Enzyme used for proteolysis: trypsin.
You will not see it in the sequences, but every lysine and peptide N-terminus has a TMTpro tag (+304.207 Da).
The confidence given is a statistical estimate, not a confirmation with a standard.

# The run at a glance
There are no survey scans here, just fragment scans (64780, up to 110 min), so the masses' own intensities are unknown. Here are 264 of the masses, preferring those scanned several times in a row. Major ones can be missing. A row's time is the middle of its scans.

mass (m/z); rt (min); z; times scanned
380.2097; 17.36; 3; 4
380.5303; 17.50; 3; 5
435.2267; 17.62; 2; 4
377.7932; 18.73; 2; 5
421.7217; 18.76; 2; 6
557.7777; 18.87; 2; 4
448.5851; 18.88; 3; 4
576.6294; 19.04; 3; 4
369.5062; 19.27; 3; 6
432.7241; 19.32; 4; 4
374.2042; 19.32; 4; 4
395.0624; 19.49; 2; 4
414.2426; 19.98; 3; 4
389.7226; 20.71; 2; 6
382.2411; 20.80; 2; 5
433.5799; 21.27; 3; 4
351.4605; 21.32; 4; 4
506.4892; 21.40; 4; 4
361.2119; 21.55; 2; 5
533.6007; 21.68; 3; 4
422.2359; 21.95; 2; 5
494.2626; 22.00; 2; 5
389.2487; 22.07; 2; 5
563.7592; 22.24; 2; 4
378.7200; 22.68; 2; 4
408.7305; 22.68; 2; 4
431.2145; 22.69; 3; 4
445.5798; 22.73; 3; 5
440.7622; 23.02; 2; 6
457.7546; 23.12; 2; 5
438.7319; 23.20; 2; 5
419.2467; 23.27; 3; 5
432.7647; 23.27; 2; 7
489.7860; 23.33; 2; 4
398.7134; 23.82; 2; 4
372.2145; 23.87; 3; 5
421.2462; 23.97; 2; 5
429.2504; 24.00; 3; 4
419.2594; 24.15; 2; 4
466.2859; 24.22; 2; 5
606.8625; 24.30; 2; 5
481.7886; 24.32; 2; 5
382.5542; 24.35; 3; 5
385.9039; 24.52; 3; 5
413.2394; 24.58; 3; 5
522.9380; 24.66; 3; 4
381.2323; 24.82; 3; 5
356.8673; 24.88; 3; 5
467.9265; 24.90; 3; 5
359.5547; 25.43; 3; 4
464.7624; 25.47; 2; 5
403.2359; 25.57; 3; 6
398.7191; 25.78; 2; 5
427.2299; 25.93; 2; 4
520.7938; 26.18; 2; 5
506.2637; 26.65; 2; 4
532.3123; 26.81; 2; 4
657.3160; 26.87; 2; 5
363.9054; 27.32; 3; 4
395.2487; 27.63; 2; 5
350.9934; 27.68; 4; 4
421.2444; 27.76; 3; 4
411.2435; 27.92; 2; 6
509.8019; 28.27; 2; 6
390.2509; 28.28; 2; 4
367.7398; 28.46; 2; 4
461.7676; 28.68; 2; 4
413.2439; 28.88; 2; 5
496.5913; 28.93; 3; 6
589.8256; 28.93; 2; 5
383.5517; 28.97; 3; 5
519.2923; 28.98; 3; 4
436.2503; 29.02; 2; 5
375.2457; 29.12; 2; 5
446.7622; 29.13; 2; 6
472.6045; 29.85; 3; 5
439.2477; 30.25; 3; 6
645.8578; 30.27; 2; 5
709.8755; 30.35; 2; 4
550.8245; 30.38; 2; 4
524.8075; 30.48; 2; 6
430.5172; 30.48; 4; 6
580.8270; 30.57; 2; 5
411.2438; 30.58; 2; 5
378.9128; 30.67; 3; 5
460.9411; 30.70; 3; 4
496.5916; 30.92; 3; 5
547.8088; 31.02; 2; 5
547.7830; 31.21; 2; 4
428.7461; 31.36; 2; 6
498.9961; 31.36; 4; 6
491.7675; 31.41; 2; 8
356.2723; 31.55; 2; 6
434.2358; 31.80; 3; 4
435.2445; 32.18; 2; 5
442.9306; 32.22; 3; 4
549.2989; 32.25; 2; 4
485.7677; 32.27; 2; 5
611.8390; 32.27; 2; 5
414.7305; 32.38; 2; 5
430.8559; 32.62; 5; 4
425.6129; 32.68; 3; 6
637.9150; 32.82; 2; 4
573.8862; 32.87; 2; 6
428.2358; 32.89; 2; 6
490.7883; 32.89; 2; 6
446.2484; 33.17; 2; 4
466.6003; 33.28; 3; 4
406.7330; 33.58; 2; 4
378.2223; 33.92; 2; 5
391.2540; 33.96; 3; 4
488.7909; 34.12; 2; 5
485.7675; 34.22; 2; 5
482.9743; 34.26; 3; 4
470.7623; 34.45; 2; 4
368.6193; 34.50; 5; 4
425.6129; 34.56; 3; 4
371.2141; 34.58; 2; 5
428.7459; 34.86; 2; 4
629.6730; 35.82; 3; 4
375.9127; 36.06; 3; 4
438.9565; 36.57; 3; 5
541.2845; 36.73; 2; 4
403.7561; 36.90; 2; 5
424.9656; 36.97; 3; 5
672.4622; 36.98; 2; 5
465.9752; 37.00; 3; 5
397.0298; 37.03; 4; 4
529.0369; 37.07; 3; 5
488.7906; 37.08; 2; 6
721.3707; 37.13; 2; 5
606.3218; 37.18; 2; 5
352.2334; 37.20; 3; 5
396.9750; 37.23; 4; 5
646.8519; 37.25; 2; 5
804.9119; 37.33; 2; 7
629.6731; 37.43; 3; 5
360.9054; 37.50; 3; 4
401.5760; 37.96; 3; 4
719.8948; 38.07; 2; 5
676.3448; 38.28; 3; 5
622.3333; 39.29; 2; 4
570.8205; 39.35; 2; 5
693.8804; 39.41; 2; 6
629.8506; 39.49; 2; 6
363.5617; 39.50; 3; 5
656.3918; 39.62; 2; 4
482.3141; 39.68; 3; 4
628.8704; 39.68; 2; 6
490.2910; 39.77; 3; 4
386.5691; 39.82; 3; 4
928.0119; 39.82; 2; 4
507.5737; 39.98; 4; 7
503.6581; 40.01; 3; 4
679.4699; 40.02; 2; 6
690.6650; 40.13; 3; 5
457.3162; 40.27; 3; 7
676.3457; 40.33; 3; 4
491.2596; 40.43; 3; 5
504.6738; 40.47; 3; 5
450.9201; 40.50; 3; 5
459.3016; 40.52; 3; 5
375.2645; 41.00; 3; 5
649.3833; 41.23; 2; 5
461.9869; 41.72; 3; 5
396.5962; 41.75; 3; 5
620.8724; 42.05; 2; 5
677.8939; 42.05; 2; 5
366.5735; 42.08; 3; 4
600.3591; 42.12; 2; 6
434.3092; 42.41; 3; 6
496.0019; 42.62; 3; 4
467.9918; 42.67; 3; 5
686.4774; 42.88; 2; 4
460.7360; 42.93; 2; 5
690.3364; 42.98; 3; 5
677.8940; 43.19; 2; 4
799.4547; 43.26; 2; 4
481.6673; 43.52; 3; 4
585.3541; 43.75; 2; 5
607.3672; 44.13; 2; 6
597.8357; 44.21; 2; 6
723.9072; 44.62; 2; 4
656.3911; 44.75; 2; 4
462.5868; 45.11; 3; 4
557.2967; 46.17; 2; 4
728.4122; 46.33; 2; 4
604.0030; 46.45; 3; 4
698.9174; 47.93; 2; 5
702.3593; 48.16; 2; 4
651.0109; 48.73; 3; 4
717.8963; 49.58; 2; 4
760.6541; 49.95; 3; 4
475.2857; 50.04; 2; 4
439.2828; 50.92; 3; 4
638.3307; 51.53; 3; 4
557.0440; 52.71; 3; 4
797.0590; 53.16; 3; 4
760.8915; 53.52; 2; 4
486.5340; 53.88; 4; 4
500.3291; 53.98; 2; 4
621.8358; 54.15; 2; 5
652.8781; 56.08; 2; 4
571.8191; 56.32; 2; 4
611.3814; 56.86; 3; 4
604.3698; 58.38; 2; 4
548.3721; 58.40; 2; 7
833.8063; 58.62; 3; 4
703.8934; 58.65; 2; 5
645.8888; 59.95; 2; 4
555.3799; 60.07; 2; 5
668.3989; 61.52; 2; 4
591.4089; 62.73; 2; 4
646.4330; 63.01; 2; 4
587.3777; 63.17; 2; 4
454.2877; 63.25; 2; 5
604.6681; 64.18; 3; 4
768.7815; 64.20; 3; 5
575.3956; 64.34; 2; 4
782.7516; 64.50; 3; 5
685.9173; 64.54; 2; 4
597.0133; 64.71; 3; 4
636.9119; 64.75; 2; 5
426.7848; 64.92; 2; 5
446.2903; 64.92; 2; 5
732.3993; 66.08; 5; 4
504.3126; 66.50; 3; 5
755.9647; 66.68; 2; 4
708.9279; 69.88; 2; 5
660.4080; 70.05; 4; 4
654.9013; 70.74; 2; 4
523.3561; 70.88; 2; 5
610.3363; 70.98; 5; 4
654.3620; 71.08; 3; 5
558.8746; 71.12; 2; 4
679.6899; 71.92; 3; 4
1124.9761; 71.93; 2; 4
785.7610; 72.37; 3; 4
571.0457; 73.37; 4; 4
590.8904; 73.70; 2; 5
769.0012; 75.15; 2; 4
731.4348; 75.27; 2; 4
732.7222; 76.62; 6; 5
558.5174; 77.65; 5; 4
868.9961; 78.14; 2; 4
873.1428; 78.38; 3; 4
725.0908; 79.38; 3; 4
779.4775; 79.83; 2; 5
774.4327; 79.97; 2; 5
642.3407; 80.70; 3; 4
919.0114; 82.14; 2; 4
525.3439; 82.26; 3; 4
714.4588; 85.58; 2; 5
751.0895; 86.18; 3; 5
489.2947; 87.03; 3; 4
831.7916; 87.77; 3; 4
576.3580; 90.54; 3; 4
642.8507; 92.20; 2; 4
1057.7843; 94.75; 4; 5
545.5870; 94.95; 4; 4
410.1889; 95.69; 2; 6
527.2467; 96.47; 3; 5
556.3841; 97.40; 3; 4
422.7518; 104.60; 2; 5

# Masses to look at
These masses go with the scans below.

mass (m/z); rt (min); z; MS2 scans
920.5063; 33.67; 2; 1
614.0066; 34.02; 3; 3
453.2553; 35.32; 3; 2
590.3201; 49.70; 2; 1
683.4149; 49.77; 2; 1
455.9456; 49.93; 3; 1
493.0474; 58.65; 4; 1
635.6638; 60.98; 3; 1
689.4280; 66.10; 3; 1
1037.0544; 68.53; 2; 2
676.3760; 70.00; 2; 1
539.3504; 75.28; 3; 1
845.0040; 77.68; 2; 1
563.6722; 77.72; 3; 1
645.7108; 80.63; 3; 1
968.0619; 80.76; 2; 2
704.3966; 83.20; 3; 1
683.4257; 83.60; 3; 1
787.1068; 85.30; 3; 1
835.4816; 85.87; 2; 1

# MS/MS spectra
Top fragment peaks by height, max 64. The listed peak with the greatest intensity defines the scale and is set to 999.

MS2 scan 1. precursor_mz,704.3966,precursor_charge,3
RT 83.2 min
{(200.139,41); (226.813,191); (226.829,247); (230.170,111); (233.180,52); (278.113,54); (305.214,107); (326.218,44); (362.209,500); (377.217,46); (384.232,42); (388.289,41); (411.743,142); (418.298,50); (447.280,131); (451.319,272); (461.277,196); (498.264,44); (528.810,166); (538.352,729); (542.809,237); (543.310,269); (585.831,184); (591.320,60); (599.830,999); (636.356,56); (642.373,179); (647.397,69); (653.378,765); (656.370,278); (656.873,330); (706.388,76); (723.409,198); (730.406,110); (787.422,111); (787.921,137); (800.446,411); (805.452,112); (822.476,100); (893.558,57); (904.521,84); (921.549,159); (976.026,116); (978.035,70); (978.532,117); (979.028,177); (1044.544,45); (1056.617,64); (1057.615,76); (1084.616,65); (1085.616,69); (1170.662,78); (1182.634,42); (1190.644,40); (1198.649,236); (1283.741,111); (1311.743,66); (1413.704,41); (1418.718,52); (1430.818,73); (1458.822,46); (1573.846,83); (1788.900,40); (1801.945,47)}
Peak annotations:
451.319	y1 +K
538.352	y2 +S
653.378	y3 +N[+0.9840]
800.446	y4 +F
1190.644	y7 +YNL
723.409	b3 +RFD
362.209	b3(2+)
822.476	b4 +V
411.743	b4(2+)
921.549	b5 +V
461.277	b5(2+)
1084.616	b6 +Y
542.809	b6(2+)
1198.649	b7 +N
599.830	b7(2+)
1311.743	b8 +L
656.370	b8(2+)
1458.822	b9 +F
1573.846	b10 +N[+0.9840]
787.422	b10(2+)
636.356	y3-NH3
706.388	b3-NH3
805.452	b4-NH3
904.521	b5-NH3
591.320	b7-NH3(2+)
893.558	a5
1056.617	a6
1170.662	a7
1283.741	a8
1430.818	a9
278.113	internal YN
305.214	whole tag
543.310	b6(2+)+i
656.873	b8(2+)+i
787.921	b10(2+)+i
1057.615	a6+i
1085.616	b6+i
Proposed peptide: RFDVVYNLFN[+0.9840]SK
Confidence in the match: firm, 99%

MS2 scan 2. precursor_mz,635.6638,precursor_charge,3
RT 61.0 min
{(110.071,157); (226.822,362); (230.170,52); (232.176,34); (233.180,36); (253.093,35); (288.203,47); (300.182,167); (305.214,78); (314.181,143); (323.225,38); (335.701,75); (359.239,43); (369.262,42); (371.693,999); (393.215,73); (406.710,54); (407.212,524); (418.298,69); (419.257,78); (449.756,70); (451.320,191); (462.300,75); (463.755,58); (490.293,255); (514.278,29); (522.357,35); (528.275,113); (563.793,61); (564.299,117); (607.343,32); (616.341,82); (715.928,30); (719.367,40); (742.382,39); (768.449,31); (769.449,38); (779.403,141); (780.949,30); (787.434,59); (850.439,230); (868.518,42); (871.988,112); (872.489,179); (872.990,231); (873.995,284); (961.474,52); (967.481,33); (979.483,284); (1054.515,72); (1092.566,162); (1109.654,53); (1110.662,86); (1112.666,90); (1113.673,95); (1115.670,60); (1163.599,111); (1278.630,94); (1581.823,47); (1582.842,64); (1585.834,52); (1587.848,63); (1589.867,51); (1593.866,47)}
Peak annotations:
288.203	y2 +IR
359.239	y3 +A
616.341	y5 +QE
779.403	y6 +Y
850.439	y7 +A
979.483	y8 +E
1092.566	y9 +L
1163.599	y10 +A
1278.630	y11 +D
419.257	b1 +N
490.293	b2 +A
314.181	b3(2+) +H
742.382	b4 +D
371.693	b4(2+)
407.212	b5(2+) +A
463.755	b6(2+) +L
528.275	b7(2+) +E
563.793	b8(2+) +A
961.474	y8-H2O
462.300	a2
253.093	internal HD
110.071	Imm-H
305.214	whole tag
Proposed peptide: NAHDALEAYQEAIR
Confidence in the match: firm, 99%

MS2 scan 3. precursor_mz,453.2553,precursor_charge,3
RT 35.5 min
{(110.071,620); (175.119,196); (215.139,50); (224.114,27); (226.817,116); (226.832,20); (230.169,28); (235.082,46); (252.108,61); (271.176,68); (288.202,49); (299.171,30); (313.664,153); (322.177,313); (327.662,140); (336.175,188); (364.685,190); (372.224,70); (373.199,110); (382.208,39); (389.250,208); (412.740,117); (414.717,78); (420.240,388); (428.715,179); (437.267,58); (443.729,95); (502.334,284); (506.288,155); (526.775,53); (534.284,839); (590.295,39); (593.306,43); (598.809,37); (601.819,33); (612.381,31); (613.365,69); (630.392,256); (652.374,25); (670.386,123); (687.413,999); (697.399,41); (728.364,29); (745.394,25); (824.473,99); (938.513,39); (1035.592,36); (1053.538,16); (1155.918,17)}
Peak annotations:
175.119	y1 +R
288.202	y2 +I
389.250	y3 +T
502.334	y4 +I
630.392	y5 +Q
687.413	y6 +G
824.473	y7 +H
412.740	y7(2+)
938.513	y8 +N
420.240	b1 +N[+0.9840]
534.284	b2 +N
336.175	b3(2+) +H
728.364	b4 +G
364.685	b4(2+)
428.715	b5(2+) +Q
271.176	y2-NH3
372.224	y3-NH3
612.381	y5-H2O
613.365	y5-NH3
670.386	y6-NH3
327.662	b3-NH3(2+)
526.775	b7-H2O(2+)
506.288	a2
215.139	internal IT
224.114	internal NH-CO
252.108	internal NH
299.171	internal GQI
110.071	Imm-H
Proposed peptide: N[+0.9840]NHGQITIR
Confidence in the match: firm, 98%

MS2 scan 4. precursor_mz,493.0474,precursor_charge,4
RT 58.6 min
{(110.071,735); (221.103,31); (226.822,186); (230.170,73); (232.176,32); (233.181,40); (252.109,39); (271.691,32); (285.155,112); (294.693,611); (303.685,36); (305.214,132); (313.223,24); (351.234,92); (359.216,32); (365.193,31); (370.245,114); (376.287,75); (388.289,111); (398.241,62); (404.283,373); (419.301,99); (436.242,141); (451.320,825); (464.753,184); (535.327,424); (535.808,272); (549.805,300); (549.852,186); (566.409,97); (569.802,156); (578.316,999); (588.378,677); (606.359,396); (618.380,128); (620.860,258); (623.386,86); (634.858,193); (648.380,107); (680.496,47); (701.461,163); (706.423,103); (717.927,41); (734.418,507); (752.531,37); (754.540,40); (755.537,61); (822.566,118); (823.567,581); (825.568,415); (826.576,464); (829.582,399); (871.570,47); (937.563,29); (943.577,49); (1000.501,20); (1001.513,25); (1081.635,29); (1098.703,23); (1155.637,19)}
Peak annotations:
451.320	y1 +K
588.378	y2 +H
294.693	y2(2+)
701.461	y3 +I
351.234	y3(2+)
871.570	y5 +GI
1098.703	y8 +GGL
549.852	y8(2+)
618.380	y9(2+) +H
717.927	y11(2+) +AQ
404.283	b1 +V
535.327	b2 +M
606.359	b3 +A
734.418	b4 +Q
436.242	b5(2+) +H
464.753	b6(2+) +G
549.805	b8(2+) +GL
578.316	b9(2+) +G
634.858	b10(2+) +I
569.802	b9-NH3(2+)
376.287	a1
706.423	a4
252.109	internal HGG
285.155	internal GGLG
365.193	internal HGGL
110.071	Imm-H
305.214	whole tag
Proposed peptide: VMAQHGGLGIIHK
Confidence in the match: firm, 99%

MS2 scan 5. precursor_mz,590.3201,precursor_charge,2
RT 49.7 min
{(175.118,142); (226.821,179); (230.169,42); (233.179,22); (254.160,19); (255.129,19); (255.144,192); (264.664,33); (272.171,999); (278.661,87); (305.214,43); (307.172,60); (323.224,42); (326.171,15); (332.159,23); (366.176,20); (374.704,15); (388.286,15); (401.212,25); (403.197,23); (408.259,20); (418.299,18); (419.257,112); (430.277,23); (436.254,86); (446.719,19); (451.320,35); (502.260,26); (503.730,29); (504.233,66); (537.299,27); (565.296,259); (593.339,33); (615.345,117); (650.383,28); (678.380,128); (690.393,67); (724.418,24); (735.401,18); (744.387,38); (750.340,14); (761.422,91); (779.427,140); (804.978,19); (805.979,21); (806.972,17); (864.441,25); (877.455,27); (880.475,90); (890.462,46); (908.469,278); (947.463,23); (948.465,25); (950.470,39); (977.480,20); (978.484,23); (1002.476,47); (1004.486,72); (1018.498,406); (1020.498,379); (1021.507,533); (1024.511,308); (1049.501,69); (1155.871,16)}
Peak annotations:
175.118	y1 +R
272.171	y2 +P
401.212	y3 +E
502.260	y4 +T
615.345	y5 +I
744.387	y6 +E
436.254	b1 +M
565.296	b2 +E
678.380	b3 +I
779.427	b4 +T
908.469	b5 +E
254.160	y2-H2O
255.144	y2-NH3
761.422	b4-H2O
890.462	b5-H2O
408.259	a1
537.299	a2
650.383	a3
880.475	a5
305.214	whole tag
Proposed peptide: MEITEPR
Confidence in the match: firm, 99%

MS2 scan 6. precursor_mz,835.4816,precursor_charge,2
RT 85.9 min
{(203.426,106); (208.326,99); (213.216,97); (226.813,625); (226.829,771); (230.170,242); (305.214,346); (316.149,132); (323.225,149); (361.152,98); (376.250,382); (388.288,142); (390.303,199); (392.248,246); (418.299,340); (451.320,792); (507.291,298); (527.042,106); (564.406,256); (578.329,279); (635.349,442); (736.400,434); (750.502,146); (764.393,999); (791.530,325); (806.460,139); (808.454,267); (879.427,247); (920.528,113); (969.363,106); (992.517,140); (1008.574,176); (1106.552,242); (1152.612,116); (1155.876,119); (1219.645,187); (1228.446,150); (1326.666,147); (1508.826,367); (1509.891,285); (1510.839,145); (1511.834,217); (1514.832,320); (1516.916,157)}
Peak annotations:
451.320	y1 +K
564.406	y2 +I
791.530	y4 +LN
392.248	b1 +S
578.329	b2 +W
764.393	b3 +W
879.427	b4 +D
992.517	b5 +L
1106.552	b6 +N
1219.645	b7 +I
736.400	a3
305.214	whole tag
Proposed peptide: SWWDLNIK
Confidence in the match: firm, 99%

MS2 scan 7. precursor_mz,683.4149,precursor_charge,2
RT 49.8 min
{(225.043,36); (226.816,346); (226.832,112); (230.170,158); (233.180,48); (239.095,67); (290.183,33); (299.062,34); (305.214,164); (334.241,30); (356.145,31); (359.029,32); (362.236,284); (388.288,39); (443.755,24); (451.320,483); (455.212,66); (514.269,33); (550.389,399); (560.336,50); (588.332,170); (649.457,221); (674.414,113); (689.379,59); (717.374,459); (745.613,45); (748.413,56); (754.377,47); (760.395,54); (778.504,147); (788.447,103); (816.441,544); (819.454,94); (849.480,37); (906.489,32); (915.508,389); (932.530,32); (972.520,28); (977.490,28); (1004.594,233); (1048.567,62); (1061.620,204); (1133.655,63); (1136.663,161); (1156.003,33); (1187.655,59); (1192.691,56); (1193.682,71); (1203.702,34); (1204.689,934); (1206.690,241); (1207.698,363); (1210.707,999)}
Peak annotations:
451.320	y1 +K
550.389	y2 +V
649.457	y3 +V
778.504	y4 +E
1004.594	y6 +PE
362.236	b1 +G
588.332	b3 +PE
717.374	b4 +E
816.441	b5 +V
915.508	b6 +V
334.241	a1
560.336	a3
689.379	a4
788.447	a5
674.414	parent-H2O(2+)
356.145	internal PEE
455.212	internal PEEV
305.214	whole tag
Proposed peptide: GPEEVVK
Confidence in the match: good, 95%

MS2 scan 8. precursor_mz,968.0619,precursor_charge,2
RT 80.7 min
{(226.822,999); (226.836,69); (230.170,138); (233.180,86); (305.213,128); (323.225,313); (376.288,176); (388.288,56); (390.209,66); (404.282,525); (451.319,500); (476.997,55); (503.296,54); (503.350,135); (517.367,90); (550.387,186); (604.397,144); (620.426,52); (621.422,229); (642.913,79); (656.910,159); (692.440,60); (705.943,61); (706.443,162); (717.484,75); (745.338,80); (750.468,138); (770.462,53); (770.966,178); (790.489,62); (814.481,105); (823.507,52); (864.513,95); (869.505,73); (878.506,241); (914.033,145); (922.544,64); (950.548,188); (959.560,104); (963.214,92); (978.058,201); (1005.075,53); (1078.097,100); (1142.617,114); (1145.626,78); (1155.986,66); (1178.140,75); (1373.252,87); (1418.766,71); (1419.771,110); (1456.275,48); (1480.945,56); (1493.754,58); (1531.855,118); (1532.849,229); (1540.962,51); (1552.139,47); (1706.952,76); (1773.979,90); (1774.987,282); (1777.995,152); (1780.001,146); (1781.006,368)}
Peak annotations:
390.209	y4
503.296	y5 +L
1145.626	y12
1418.766	y15 +SSV
1531.855	y16 +L
404.282	b1 +V
517.367	b2 +L
604.397	b3 +S
790.489	b5 +SV
376.288	a1
959.560	parent-NH3(2+)
305.213	whole tag
1419.771	y15+i
Proposed peptide: VLSSVSAVTGVQLGASR
Confidence in the match: good, 90%

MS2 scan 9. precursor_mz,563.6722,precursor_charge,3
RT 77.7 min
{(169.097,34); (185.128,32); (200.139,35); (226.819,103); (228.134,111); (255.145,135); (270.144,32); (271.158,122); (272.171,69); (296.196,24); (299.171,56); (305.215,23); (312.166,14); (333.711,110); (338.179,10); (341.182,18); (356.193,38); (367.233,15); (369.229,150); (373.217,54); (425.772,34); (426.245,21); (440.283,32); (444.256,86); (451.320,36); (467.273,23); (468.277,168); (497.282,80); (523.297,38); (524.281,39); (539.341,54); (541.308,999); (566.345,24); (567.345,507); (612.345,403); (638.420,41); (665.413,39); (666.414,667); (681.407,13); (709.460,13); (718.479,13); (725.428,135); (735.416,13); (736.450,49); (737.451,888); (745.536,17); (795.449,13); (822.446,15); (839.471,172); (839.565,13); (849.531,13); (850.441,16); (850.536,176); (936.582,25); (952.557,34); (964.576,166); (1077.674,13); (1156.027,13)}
Peak annotations:
272.171	y2 +PR
373.217	y3 +T
444.256	y4 +A
541.308	y5 +P
271.158	y5(2+)
612.345	y6 +A
725.428	y7 +L
839.471	y8 +N
952.557	y9 +L
468.277	b1 +Y
567.345	b2 +V
666.414	b3 +V
737.451	b4 +A
850.536	b5 +L
964.576	b6 +N
255.145	y2-NH3
356.193	y3-NH3
426.245	y4-H2O
523.297	y5-H2O
524.281	y5-NH3
822.446	y8-NH3
440.283	a1
638.420	a3
709.460	a4
936.582	a6
169.097	internal AP
185.128	internal AL
200.139	internal LN-CO
228.134	internal LN
270.144	internal PAT
299.171	internal ALN
341.182	internal APAT
305.215	whole tag
Proposed peptide: YVVALNLAPATPR
Confidence in the match: firm, 99%

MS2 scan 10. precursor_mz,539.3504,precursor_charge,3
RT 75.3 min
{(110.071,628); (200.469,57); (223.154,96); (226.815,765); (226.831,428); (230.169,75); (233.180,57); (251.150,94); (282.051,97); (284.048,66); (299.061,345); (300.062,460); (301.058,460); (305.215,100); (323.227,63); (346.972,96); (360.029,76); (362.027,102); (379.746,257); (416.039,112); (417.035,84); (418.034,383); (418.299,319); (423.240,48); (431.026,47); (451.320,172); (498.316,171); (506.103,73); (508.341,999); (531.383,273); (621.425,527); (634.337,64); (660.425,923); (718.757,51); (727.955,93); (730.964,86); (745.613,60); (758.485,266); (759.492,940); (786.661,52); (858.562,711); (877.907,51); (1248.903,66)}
Peak annotations:
451.320	y1 +K
508.341	y2 +G
621.425	y3 +I
758.485	y4 +H
379.746	y4(2+)
418.299	b1 +L
531.383	b2 +I
660.425	b3 +E
759.492	b4 +V
858.562	b5 +V
498.316	b6(2+) +H
223.154	internal HI-CO
251.150	internal HI
110.071	Imm-H
305.215	whole tag
Proposed peptide: LIEVVHIGK
Confidence in the match: firm, 99%

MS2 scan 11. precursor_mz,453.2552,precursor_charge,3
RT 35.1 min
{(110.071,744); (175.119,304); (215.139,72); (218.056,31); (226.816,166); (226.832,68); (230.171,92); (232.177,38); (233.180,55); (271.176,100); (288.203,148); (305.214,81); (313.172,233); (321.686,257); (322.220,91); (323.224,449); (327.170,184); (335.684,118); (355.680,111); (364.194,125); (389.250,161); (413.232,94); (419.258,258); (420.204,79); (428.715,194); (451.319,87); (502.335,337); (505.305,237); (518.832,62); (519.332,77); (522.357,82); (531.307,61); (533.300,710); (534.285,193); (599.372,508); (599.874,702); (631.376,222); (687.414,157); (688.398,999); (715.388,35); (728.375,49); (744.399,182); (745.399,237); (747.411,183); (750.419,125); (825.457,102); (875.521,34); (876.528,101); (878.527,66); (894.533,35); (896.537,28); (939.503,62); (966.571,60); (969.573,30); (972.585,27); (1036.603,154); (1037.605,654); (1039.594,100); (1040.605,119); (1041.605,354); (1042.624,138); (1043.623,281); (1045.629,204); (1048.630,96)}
The same precursor as scan 3 and at about the same time. A modification may sit on another residue here, which would move the fragments between the two sites. The peaks in common include that scan's b5(2+), y1, y2, y3 and y4.
Peak annotations:
175.119	y1 +R
288.203	y2 +I
389.250	y3 +T
502.335	y4 +I
631.376	y5 +Q[+0.9840]
688.398	y6 +G
825.457	y7 +H
413.232	y7(2+)
939.503	y8 +N
419.258	b1 +N
533.300	b2 +N
335.684	b3(2+) +H
364.194	b4(2+) +G
428.715	b5(2+) +Q[+0.9840]
271.176	y2-NH3
327.170	b3-NH3(2+)
355.680	b4-NH3(2+)
420.204	b5-NH3(2+)
505.305	a2
215.139	internal IT
110.071	Imm-H
305.214	whole tag
Proposed peptide: NNHGQ[+0.9840]ITIR
Confidence in the match: firm, 99%

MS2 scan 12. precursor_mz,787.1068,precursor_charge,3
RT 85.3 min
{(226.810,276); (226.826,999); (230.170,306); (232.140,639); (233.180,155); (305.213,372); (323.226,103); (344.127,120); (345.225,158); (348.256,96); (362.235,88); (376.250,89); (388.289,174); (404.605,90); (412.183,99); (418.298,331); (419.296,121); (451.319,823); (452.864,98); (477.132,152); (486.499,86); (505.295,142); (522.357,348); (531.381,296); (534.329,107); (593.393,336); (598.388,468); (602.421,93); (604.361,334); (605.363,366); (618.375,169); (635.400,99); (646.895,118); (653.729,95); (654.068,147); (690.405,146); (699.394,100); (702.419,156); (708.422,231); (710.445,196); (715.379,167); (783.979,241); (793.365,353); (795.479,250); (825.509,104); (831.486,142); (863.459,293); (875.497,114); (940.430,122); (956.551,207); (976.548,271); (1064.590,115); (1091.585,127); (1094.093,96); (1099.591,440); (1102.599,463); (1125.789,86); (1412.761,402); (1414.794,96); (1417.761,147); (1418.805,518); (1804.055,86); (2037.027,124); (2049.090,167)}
Peak annotations:
232.140	y2 +GR
793.365	y7
940.430	y8 +F
715.379	y10(2+) +GK
362.235	b1 +G
604.361	b3 +LE
831.486	b5 +IN
710.445	b8(2+) +VGK
783.979	b9(2+) +F
1064.590	b14(2+)
305.213	whole tag
Proposed peptide: GLEINVGKFPFMAN[+0.9840]GR
Confidence in the match: good, 85%

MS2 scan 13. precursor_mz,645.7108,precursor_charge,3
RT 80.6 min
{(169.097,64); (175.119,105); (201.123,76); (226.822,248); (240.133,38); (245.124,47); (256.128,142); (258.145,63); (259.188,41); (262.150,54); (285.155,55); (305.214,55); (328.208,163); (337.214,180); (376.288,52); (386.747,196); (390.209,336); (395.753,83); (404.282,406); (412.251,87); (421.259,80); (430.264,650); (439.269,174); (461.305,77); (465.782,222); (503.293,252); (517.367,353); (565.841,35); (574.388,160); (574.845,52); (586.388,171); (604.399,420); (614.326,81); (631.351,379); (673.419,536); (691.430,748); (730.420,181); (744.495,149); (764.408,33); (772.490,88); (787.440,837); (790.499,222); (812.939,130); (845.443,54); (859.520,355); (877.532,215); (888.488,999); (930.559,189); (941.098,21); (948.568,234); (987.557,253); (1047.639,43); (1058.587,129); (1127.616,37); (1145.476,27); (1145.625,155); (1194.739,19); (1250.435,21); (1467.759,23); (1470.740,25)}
Same neutral mass as scan 8, at another charge and at about the same time. Shared peaks include that scan's b1, b2, b3, b5, y4, y5 and y12.
Peak annotations:
175.119	y1 +R
262.150	y2 +S
390.209	y4 +GA
503.293	y5 +L
631.351	y6 +Q
730.420	y7 +V
787.440	y8 +G
888.488	y9 +T
987.557	y10 +V
1058.587	y11 +A
1145.625	y12 +S
404.282	b1 +V
517.367	b2 +L
604.399	b3 +S
691.430	b4 +S
790.499	b5 +V
877.532	b6 +S
948.568	b7 +A
1047.639	b8 +V
245.124	y2-NH3
614.326	y6-NH3
1127.616	y12-H2O
586.388	b3-H2O
673.419	b4-H2O
772.490	b5-H2O
859.520	b6-H2O
930.559	b7-H2O
376.288	a1
201.123	internal LS
240.133	internal VSA-H2O
258.145	internal VSA
285.155	internal GVQ
305.214	whole tag
Proposed peptide: VLSSVSAVTGVQLGASR
Confidence in the match: firm, 99%

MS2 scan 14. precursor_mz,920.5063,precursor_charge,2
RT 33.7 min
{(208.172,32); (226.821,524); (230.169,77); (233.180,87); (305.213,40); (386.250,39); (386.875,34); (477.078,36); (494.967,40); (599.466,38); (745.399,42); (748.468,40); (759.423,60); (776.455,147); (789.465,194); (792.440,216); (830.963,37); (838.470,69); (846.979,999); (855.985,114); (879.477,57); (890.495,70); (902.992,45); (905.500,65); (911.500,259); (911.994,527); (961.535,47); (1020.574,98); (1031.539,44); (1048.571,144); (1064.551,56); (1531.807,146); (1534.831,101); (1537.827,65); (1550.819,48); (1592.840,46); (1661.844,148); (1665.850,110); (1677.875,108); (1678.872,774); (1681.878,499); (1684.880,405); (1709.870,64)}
Peak annotations:
792.440	y4
879.477	y5 +S
1064.551	y7 +NA
776.455	b4
890.495	b5 +N
961.535	b6 +A
1048.571	b7 +S
789.465	b9(2+) +PK
846.979	b10(2+) +D
759.423	b4-NH3
1031.539	b7-NH3
838.470	b10-NH3(2+)
1020.574	a7
911.500	parent-H2O(2+)
911.994	parent-NH3(2+)
305.213	whole tag
Proposed peptide: SRVENASPKDE
Confidence in the match: firm, 99%

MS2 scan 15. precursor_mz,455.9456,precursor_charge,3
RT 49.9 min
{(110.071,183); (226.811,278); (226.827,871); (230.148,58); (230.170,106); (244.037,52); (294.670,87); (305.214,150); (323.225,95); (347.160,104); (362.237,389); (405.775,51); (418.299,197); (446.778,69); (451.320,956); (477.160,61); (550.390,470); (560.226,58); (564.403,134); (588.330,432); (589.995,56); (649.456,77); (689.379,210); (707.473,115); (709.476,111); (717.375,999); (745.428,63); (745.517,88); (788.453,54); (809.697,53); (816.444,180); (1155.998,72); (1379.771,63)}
Same neutral mass as scan 7, in a different charge state and at about the same time. The peaks in common include that scan's b1, b3, b4, b5, y1, y2 and y3.
Peak annotations:
451.320	y1 +K
550.390	y2 +V
649.456	y3 +V
362.237	b1 +G
588.330	b3 +PE
717.375	b4 +E
816.444	b5 +V
689.379	a4
788.453	a5
305.214	whole tag
Proposed peptide: GPEEVVK
Confidence in the match: firm, 98%

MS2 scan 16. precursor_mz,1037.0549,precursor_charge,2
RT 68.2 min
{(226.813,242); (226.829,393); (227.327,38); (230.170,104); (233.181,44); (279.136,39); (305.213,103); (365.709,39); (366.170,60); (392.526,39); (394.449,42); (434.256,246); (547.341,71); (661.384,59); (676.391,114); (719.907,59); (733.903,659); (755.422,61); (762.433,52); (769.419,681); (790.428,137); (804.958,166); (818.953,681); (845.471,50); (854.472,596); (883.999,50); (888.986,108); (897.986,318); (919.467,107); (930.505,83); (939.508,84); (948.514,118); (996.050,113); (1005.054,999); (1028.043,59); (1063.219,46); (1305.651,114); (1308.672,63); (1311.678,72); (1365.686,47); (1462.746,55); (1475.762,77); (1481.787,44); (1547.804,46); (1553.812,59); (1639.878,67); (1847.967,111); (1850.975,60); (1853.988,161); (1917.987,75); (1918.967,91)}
Peak annotations:
279.136	y2 +M[+15.9949]L
366.170	y3 +S
434.256	b1 +E
547.341	b2 +L
661.384	b3 +N
790.428	b4 +E
919.467	b5 +E
676.391	b6(2+) +K
733.903	b7(2+) +D
769.419	b8(2+) +A
818.953	b9(2+) +V
854.472	b10(2+) +A
897.986	b11(2+) +S
845.471	b10-H2O(2+)
888.986	b11-H2O(2+)
762.433	a4
1005.054	parent-CH4SO(2+)
1028.043	parent-H2O(2+)
305.213	whole tag
Proposed peptide: ELNEEKDAVASM[+15.9949]L
Confidence in the match: firm, 99%

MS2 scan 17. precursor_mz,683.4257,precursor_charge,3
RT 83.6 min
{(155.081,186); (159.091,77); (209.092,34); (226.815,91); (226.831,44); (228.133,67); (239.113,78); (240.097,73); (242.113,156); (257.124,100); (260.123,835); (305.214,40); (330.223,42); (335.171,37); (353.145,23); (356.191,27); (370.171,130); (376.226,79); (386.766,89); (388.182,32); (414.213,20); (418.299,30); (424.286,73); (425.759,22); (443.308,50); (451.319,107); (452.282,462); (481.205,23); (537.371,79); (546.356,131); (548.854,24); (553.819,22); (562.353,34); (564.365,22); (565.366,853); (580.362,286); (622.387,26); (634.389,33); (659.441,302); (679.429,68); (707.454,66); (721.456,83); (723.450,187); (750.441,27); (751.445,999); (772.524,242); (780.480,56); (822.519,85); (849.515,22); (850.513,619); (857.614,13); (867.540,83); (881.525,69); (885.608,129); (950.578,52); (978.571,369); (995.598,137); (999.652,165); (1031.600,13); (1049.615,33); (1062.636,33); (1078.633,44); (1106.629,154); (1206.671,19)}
Peak annotations:
451.319	y1 +K
580.362	y2 +E
679.429	y3 +V
780.480	y4 +T
881.525	y5 +T
1049.615	y7 +PA
418.299	b1 +L
546.356	b2 +Q
659.441	b3 +I
772.524	b4 +I
885.608	b5 +I
999.652	b6 +N
562.353	y2-H2O
1031.600	y7-H2O
857.614	a5
305.214	whole tag
Proposed peptide: LQIIINPATTVEK
Confidence in the match: firm, 99%
Likely interfering peptide: FIWVQQPGS (2+), giving y3 260.123, y4 388.182, b2 565.366, b3 751.445, b4 850.513, b5 978.571, b6 1106.629

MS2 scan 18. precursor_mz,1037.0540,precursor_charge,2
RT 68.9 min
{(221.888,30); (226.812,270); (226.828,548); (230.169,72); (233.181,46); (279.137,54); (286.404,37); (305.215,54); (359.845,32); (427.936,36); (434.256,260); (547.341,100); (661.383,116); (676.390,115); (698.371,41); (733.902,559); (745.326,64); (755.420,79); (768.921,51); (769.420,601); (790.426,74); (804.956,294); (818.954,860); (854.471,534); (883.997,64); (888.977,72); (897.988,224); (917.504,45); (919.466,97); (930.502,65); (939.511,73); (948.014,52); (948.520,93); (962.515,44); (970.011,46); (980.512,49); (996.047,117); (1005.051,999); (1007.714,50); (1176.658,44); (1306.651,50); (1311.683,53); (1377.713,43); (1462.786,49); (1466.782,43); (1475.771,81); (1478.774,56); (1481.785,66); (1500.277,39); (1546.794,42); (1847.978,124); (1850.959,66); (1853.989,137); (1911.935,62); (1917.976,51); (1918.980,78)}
Same precursor as scan 16. The peaks in common include that scan's b5, b6(2+), b7(2+), b8(2+), b9(2+), b10(2+), b11(2+) and y2.
Peak annotations:
279.137	y2 +M[+15.9949]L
434.256	b1 +E
547.341	b2 +L
661.383	b3 +N
790.426	b4 +E
919.466	b5 +E
676.390	b6(2+) +K
1466.782	b7 +D
733.902	b7(2+)
769.420	b8(2+) +A
818.954	b9(2+) +V
854.471	b10(2+) +A
897.988	b11(2+) +S
888.977	b11-H2O(2+)
1005.051	parent-CH4SO(2+)
305.215	whole tag
Proposed peptide: ELNEEKDAVASM[+15.9949]L
Confidence in the match: firm, 99%

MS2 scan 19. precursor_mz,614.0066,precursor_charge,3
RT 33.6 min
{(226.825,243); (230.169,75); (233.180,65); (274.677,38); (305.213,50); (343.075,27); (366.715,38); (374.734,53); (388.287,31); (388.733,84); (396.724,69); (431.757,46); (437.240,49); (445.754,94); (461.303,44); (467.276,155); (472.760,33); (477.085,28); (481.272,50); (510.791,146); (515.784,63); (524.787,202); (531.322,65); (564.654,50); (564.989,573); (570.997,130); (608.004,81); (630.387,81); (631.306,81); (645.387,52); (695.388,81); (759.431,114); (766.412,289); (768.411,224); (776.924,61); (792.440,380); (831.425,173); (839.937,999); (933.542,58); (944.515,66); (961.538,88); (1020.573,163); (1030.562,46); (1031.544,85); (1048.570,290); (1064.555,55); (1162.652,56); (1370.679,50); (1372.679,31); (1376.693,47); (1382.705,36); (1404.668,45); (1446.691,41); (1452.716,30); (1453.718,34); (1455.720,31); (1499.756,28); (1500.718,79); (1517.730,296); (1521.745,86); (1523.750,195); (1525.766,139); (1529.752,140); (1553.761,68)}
Same neutral mass as scan 14, in a different charge state and at about the same time. Shared peaks include scan 14's b6, b7, y4 and y7.
Peak annotations:
695.388	y3 +KDE
792.440	y4 +P
396.724	y4(2+)
1064.555	y7 +NAS
274.677	b2(2+) +SR
388.733	b4(2+) +VE
445.754	b5(2+) +N
961.538	b6 +A
481.272	b6(2+)
1048.570	b7 +S
524.787	b7(2+)
531.322	b2-NH3
630.387	b3-NH3
759.431	b4-NH3
437.240	b5-NH3(2+)
944.515	b6-NH3
472.760	b6-NH3(2+)
1030.562	b7-H2O
1031.544	b7-NH3
515.784	b7-H2O(2+)
933.542	a6
1020.573	a7
608.004	parent-H2O(3+)
645.387	internal PKD
305.213	whole tag
Proposed peptide: SRVENASPKDE
Confidence in the match: firm, 99%

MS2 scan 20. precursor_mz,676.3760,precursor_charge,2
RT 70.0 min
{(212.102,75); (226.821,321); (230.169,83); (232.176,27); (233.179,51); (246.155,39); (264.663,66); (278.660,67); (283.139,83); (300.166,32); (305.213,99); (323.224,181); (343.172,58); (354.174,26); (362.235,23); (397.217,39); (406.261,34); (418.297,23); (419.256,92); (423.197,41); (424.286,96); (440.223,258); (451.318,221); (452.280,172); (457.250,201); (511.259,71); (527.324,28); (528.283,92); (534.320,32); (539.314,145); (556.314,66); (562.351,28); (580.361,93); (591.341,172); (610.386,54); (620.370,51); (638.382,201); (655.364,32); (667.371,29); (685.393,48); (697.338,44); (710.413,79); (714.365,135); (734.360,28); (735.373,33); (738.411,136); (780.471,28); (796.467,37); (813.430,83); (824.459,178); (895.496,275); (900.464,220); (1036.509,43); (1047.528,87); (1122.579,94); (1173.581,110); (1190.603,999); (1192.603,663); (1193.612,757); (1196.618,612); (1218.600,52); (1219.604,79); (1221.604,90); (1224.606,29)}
Peak annotations:
246.155	y2 +AR
457.250	y4 +PN
528.283	y5 +A
714.365	y6 +W
813.430	y7 +V
900.464	y8 +S
452.280	b1 +F
539.314	b2 +S
638.382	b3 +V
824.459	b4 +W
895.496	b5 +A
343.172	y3-NH3
440.223	y4-NH3
511.259	y5-NH3
697.338	y6-NH3
620.370	b3-H2O
424.286	a1
610.386	a3
796.467	a4
667.371	parent-H2O(2+)
283.139	internal APN
354.174	internal APNA
305.213	whole tag
Proposed peptide: FSVWAPNAR
Confidence in the match: firm, 99%

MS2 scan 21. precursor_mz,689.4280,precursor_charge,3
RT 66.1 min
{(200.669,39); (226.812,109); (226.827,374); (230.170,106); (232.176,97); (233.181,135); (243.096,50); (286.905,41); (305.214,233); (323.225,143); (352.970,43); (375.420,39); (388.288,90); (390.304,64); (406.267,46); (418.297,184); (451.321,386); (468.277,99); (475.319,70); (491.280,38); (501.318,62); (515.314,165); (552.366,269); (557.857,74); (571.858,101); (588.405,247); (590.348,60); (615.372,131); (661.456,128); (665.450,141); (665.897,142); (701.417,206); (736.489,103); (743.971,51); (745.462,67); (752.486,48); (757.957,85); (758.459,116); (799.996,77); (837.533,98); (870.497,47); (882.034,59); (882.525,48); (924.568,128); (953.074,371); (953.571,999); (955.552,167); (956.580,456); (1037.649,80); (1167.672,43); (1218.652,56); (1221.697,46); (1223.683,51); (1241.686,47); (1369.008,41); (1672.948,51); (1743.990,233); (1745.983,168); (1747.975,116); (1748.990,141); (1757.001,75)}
Peak annotations:
451.321	y1 +K
552.366	y2 +T
665.450	y3 +L
736.489	y4 +A
837.533	y5 +T
924.568	y6 +S
1037.649	y7 +L
799.996	y9(2+) +KE
468.277	b1 +Y
515.314	b3(2+) +KE
571.858	b4(2+) +L
615.372	b5(2+) +S
665.897	b6(2+) +T
701.417	b7(2+) +A
757.957	b8(2+) +L
305.214	whole tag
758.459	b8(2+)+i
Proposed peptide: YKELSTALTK
Confidence in the match: firm, 99%

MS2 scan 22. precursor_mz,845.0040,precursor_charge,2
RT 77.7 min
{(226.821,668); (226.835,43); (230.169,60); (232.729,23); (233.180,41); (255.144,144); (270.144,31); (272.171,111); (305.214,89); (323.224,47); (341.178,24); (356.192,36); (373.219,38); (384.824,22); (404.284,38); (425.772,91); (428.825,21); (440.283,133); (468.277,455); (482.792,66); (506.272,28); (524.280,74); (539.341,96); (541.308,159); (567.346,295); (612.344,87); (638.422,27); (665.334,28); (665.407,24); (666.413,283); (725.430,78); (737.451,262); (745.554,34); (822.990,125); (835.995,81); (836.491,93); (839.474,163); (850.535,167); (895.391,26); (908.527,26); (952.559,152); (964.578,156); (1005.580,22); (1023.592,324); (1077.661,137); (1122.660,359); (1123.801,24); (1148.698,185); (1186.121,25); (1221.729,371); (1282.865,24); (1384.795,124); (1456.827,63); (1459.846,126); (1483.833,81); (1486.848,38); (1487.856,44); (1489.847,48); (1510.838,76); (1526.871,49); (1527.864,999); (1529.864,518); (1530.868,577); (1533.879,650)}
The same neutral mass as scan 9, at another charge and at about the same time. Shared peaks include scan 9's b6, y2, y3, y5, y6, y7, y8 and y9.
Peak annotations:
272.171	y2 +PR
373.219	y3 +T
541.308	y5 +PA
612.344	y6 +A
725.430	y7 +L
839.474	y8 +N
952.559	y9 +L
1023.592	y10 +A
1122.660	y11 +V
1221.729	y12 +V
468.277	b1 +Y
567.346	b2 +V
666.413	b3 +V
737.451	b4 +A
850.535	b5 +L
964.578	b6 +N
1077.661	b7 +L
1148.698	b8 +A
255.144	y2-NH3
356.192	y3-NH3
524.280	y5-NH3
1005.580	y10-H2O
440.283	a1
638.422	a3
835.995	parent-H2O(2+)
836.491	parent-NH3(2+)
270.144	internal PAT
305.214	whole tag
Proposed peptide: YVVALNLAPATPR
Confidence in the match: firm, 99%

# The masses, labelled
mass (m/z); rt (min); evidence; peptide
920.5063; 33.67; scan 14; SRVENASPKDE
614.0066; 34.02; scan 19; SRVENASPKDE
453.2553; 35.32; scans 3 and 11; NNHGQ[+0.9840]ITIR
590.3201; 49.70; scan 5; MEITEPR
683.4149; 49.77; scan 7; GPEEVVK
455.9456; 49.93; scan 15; GPEEVVK
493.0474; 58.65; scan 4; VMAQHGGLGIIHK
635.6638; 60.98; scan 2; NAHDALEAYQEAIR
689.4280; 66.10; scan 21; YKELSTALTK
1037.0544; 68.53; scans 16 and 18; ELNEEKDAVASM[+15.9949]L
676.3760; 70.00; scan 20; FSVWAPNAR
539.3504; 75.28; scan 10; LIEVVHIGK
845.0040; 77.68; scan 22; YVVALNLAPATPR
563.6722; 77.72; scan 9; YVVALNLAPATPR
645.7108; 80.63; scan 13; VLSSVSAVTGVQLGASR
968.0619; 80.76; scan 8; VLSSVSAVTGVQLGASR
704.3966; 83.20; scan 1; RFDVVYNLFN[+0.9840]SK
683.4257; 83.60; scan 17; LQIIINPATTVEK
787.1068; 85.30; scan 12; GLEINVGKFPFMAN[+0.9840]GR
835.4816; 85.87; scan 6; SWWDLNIK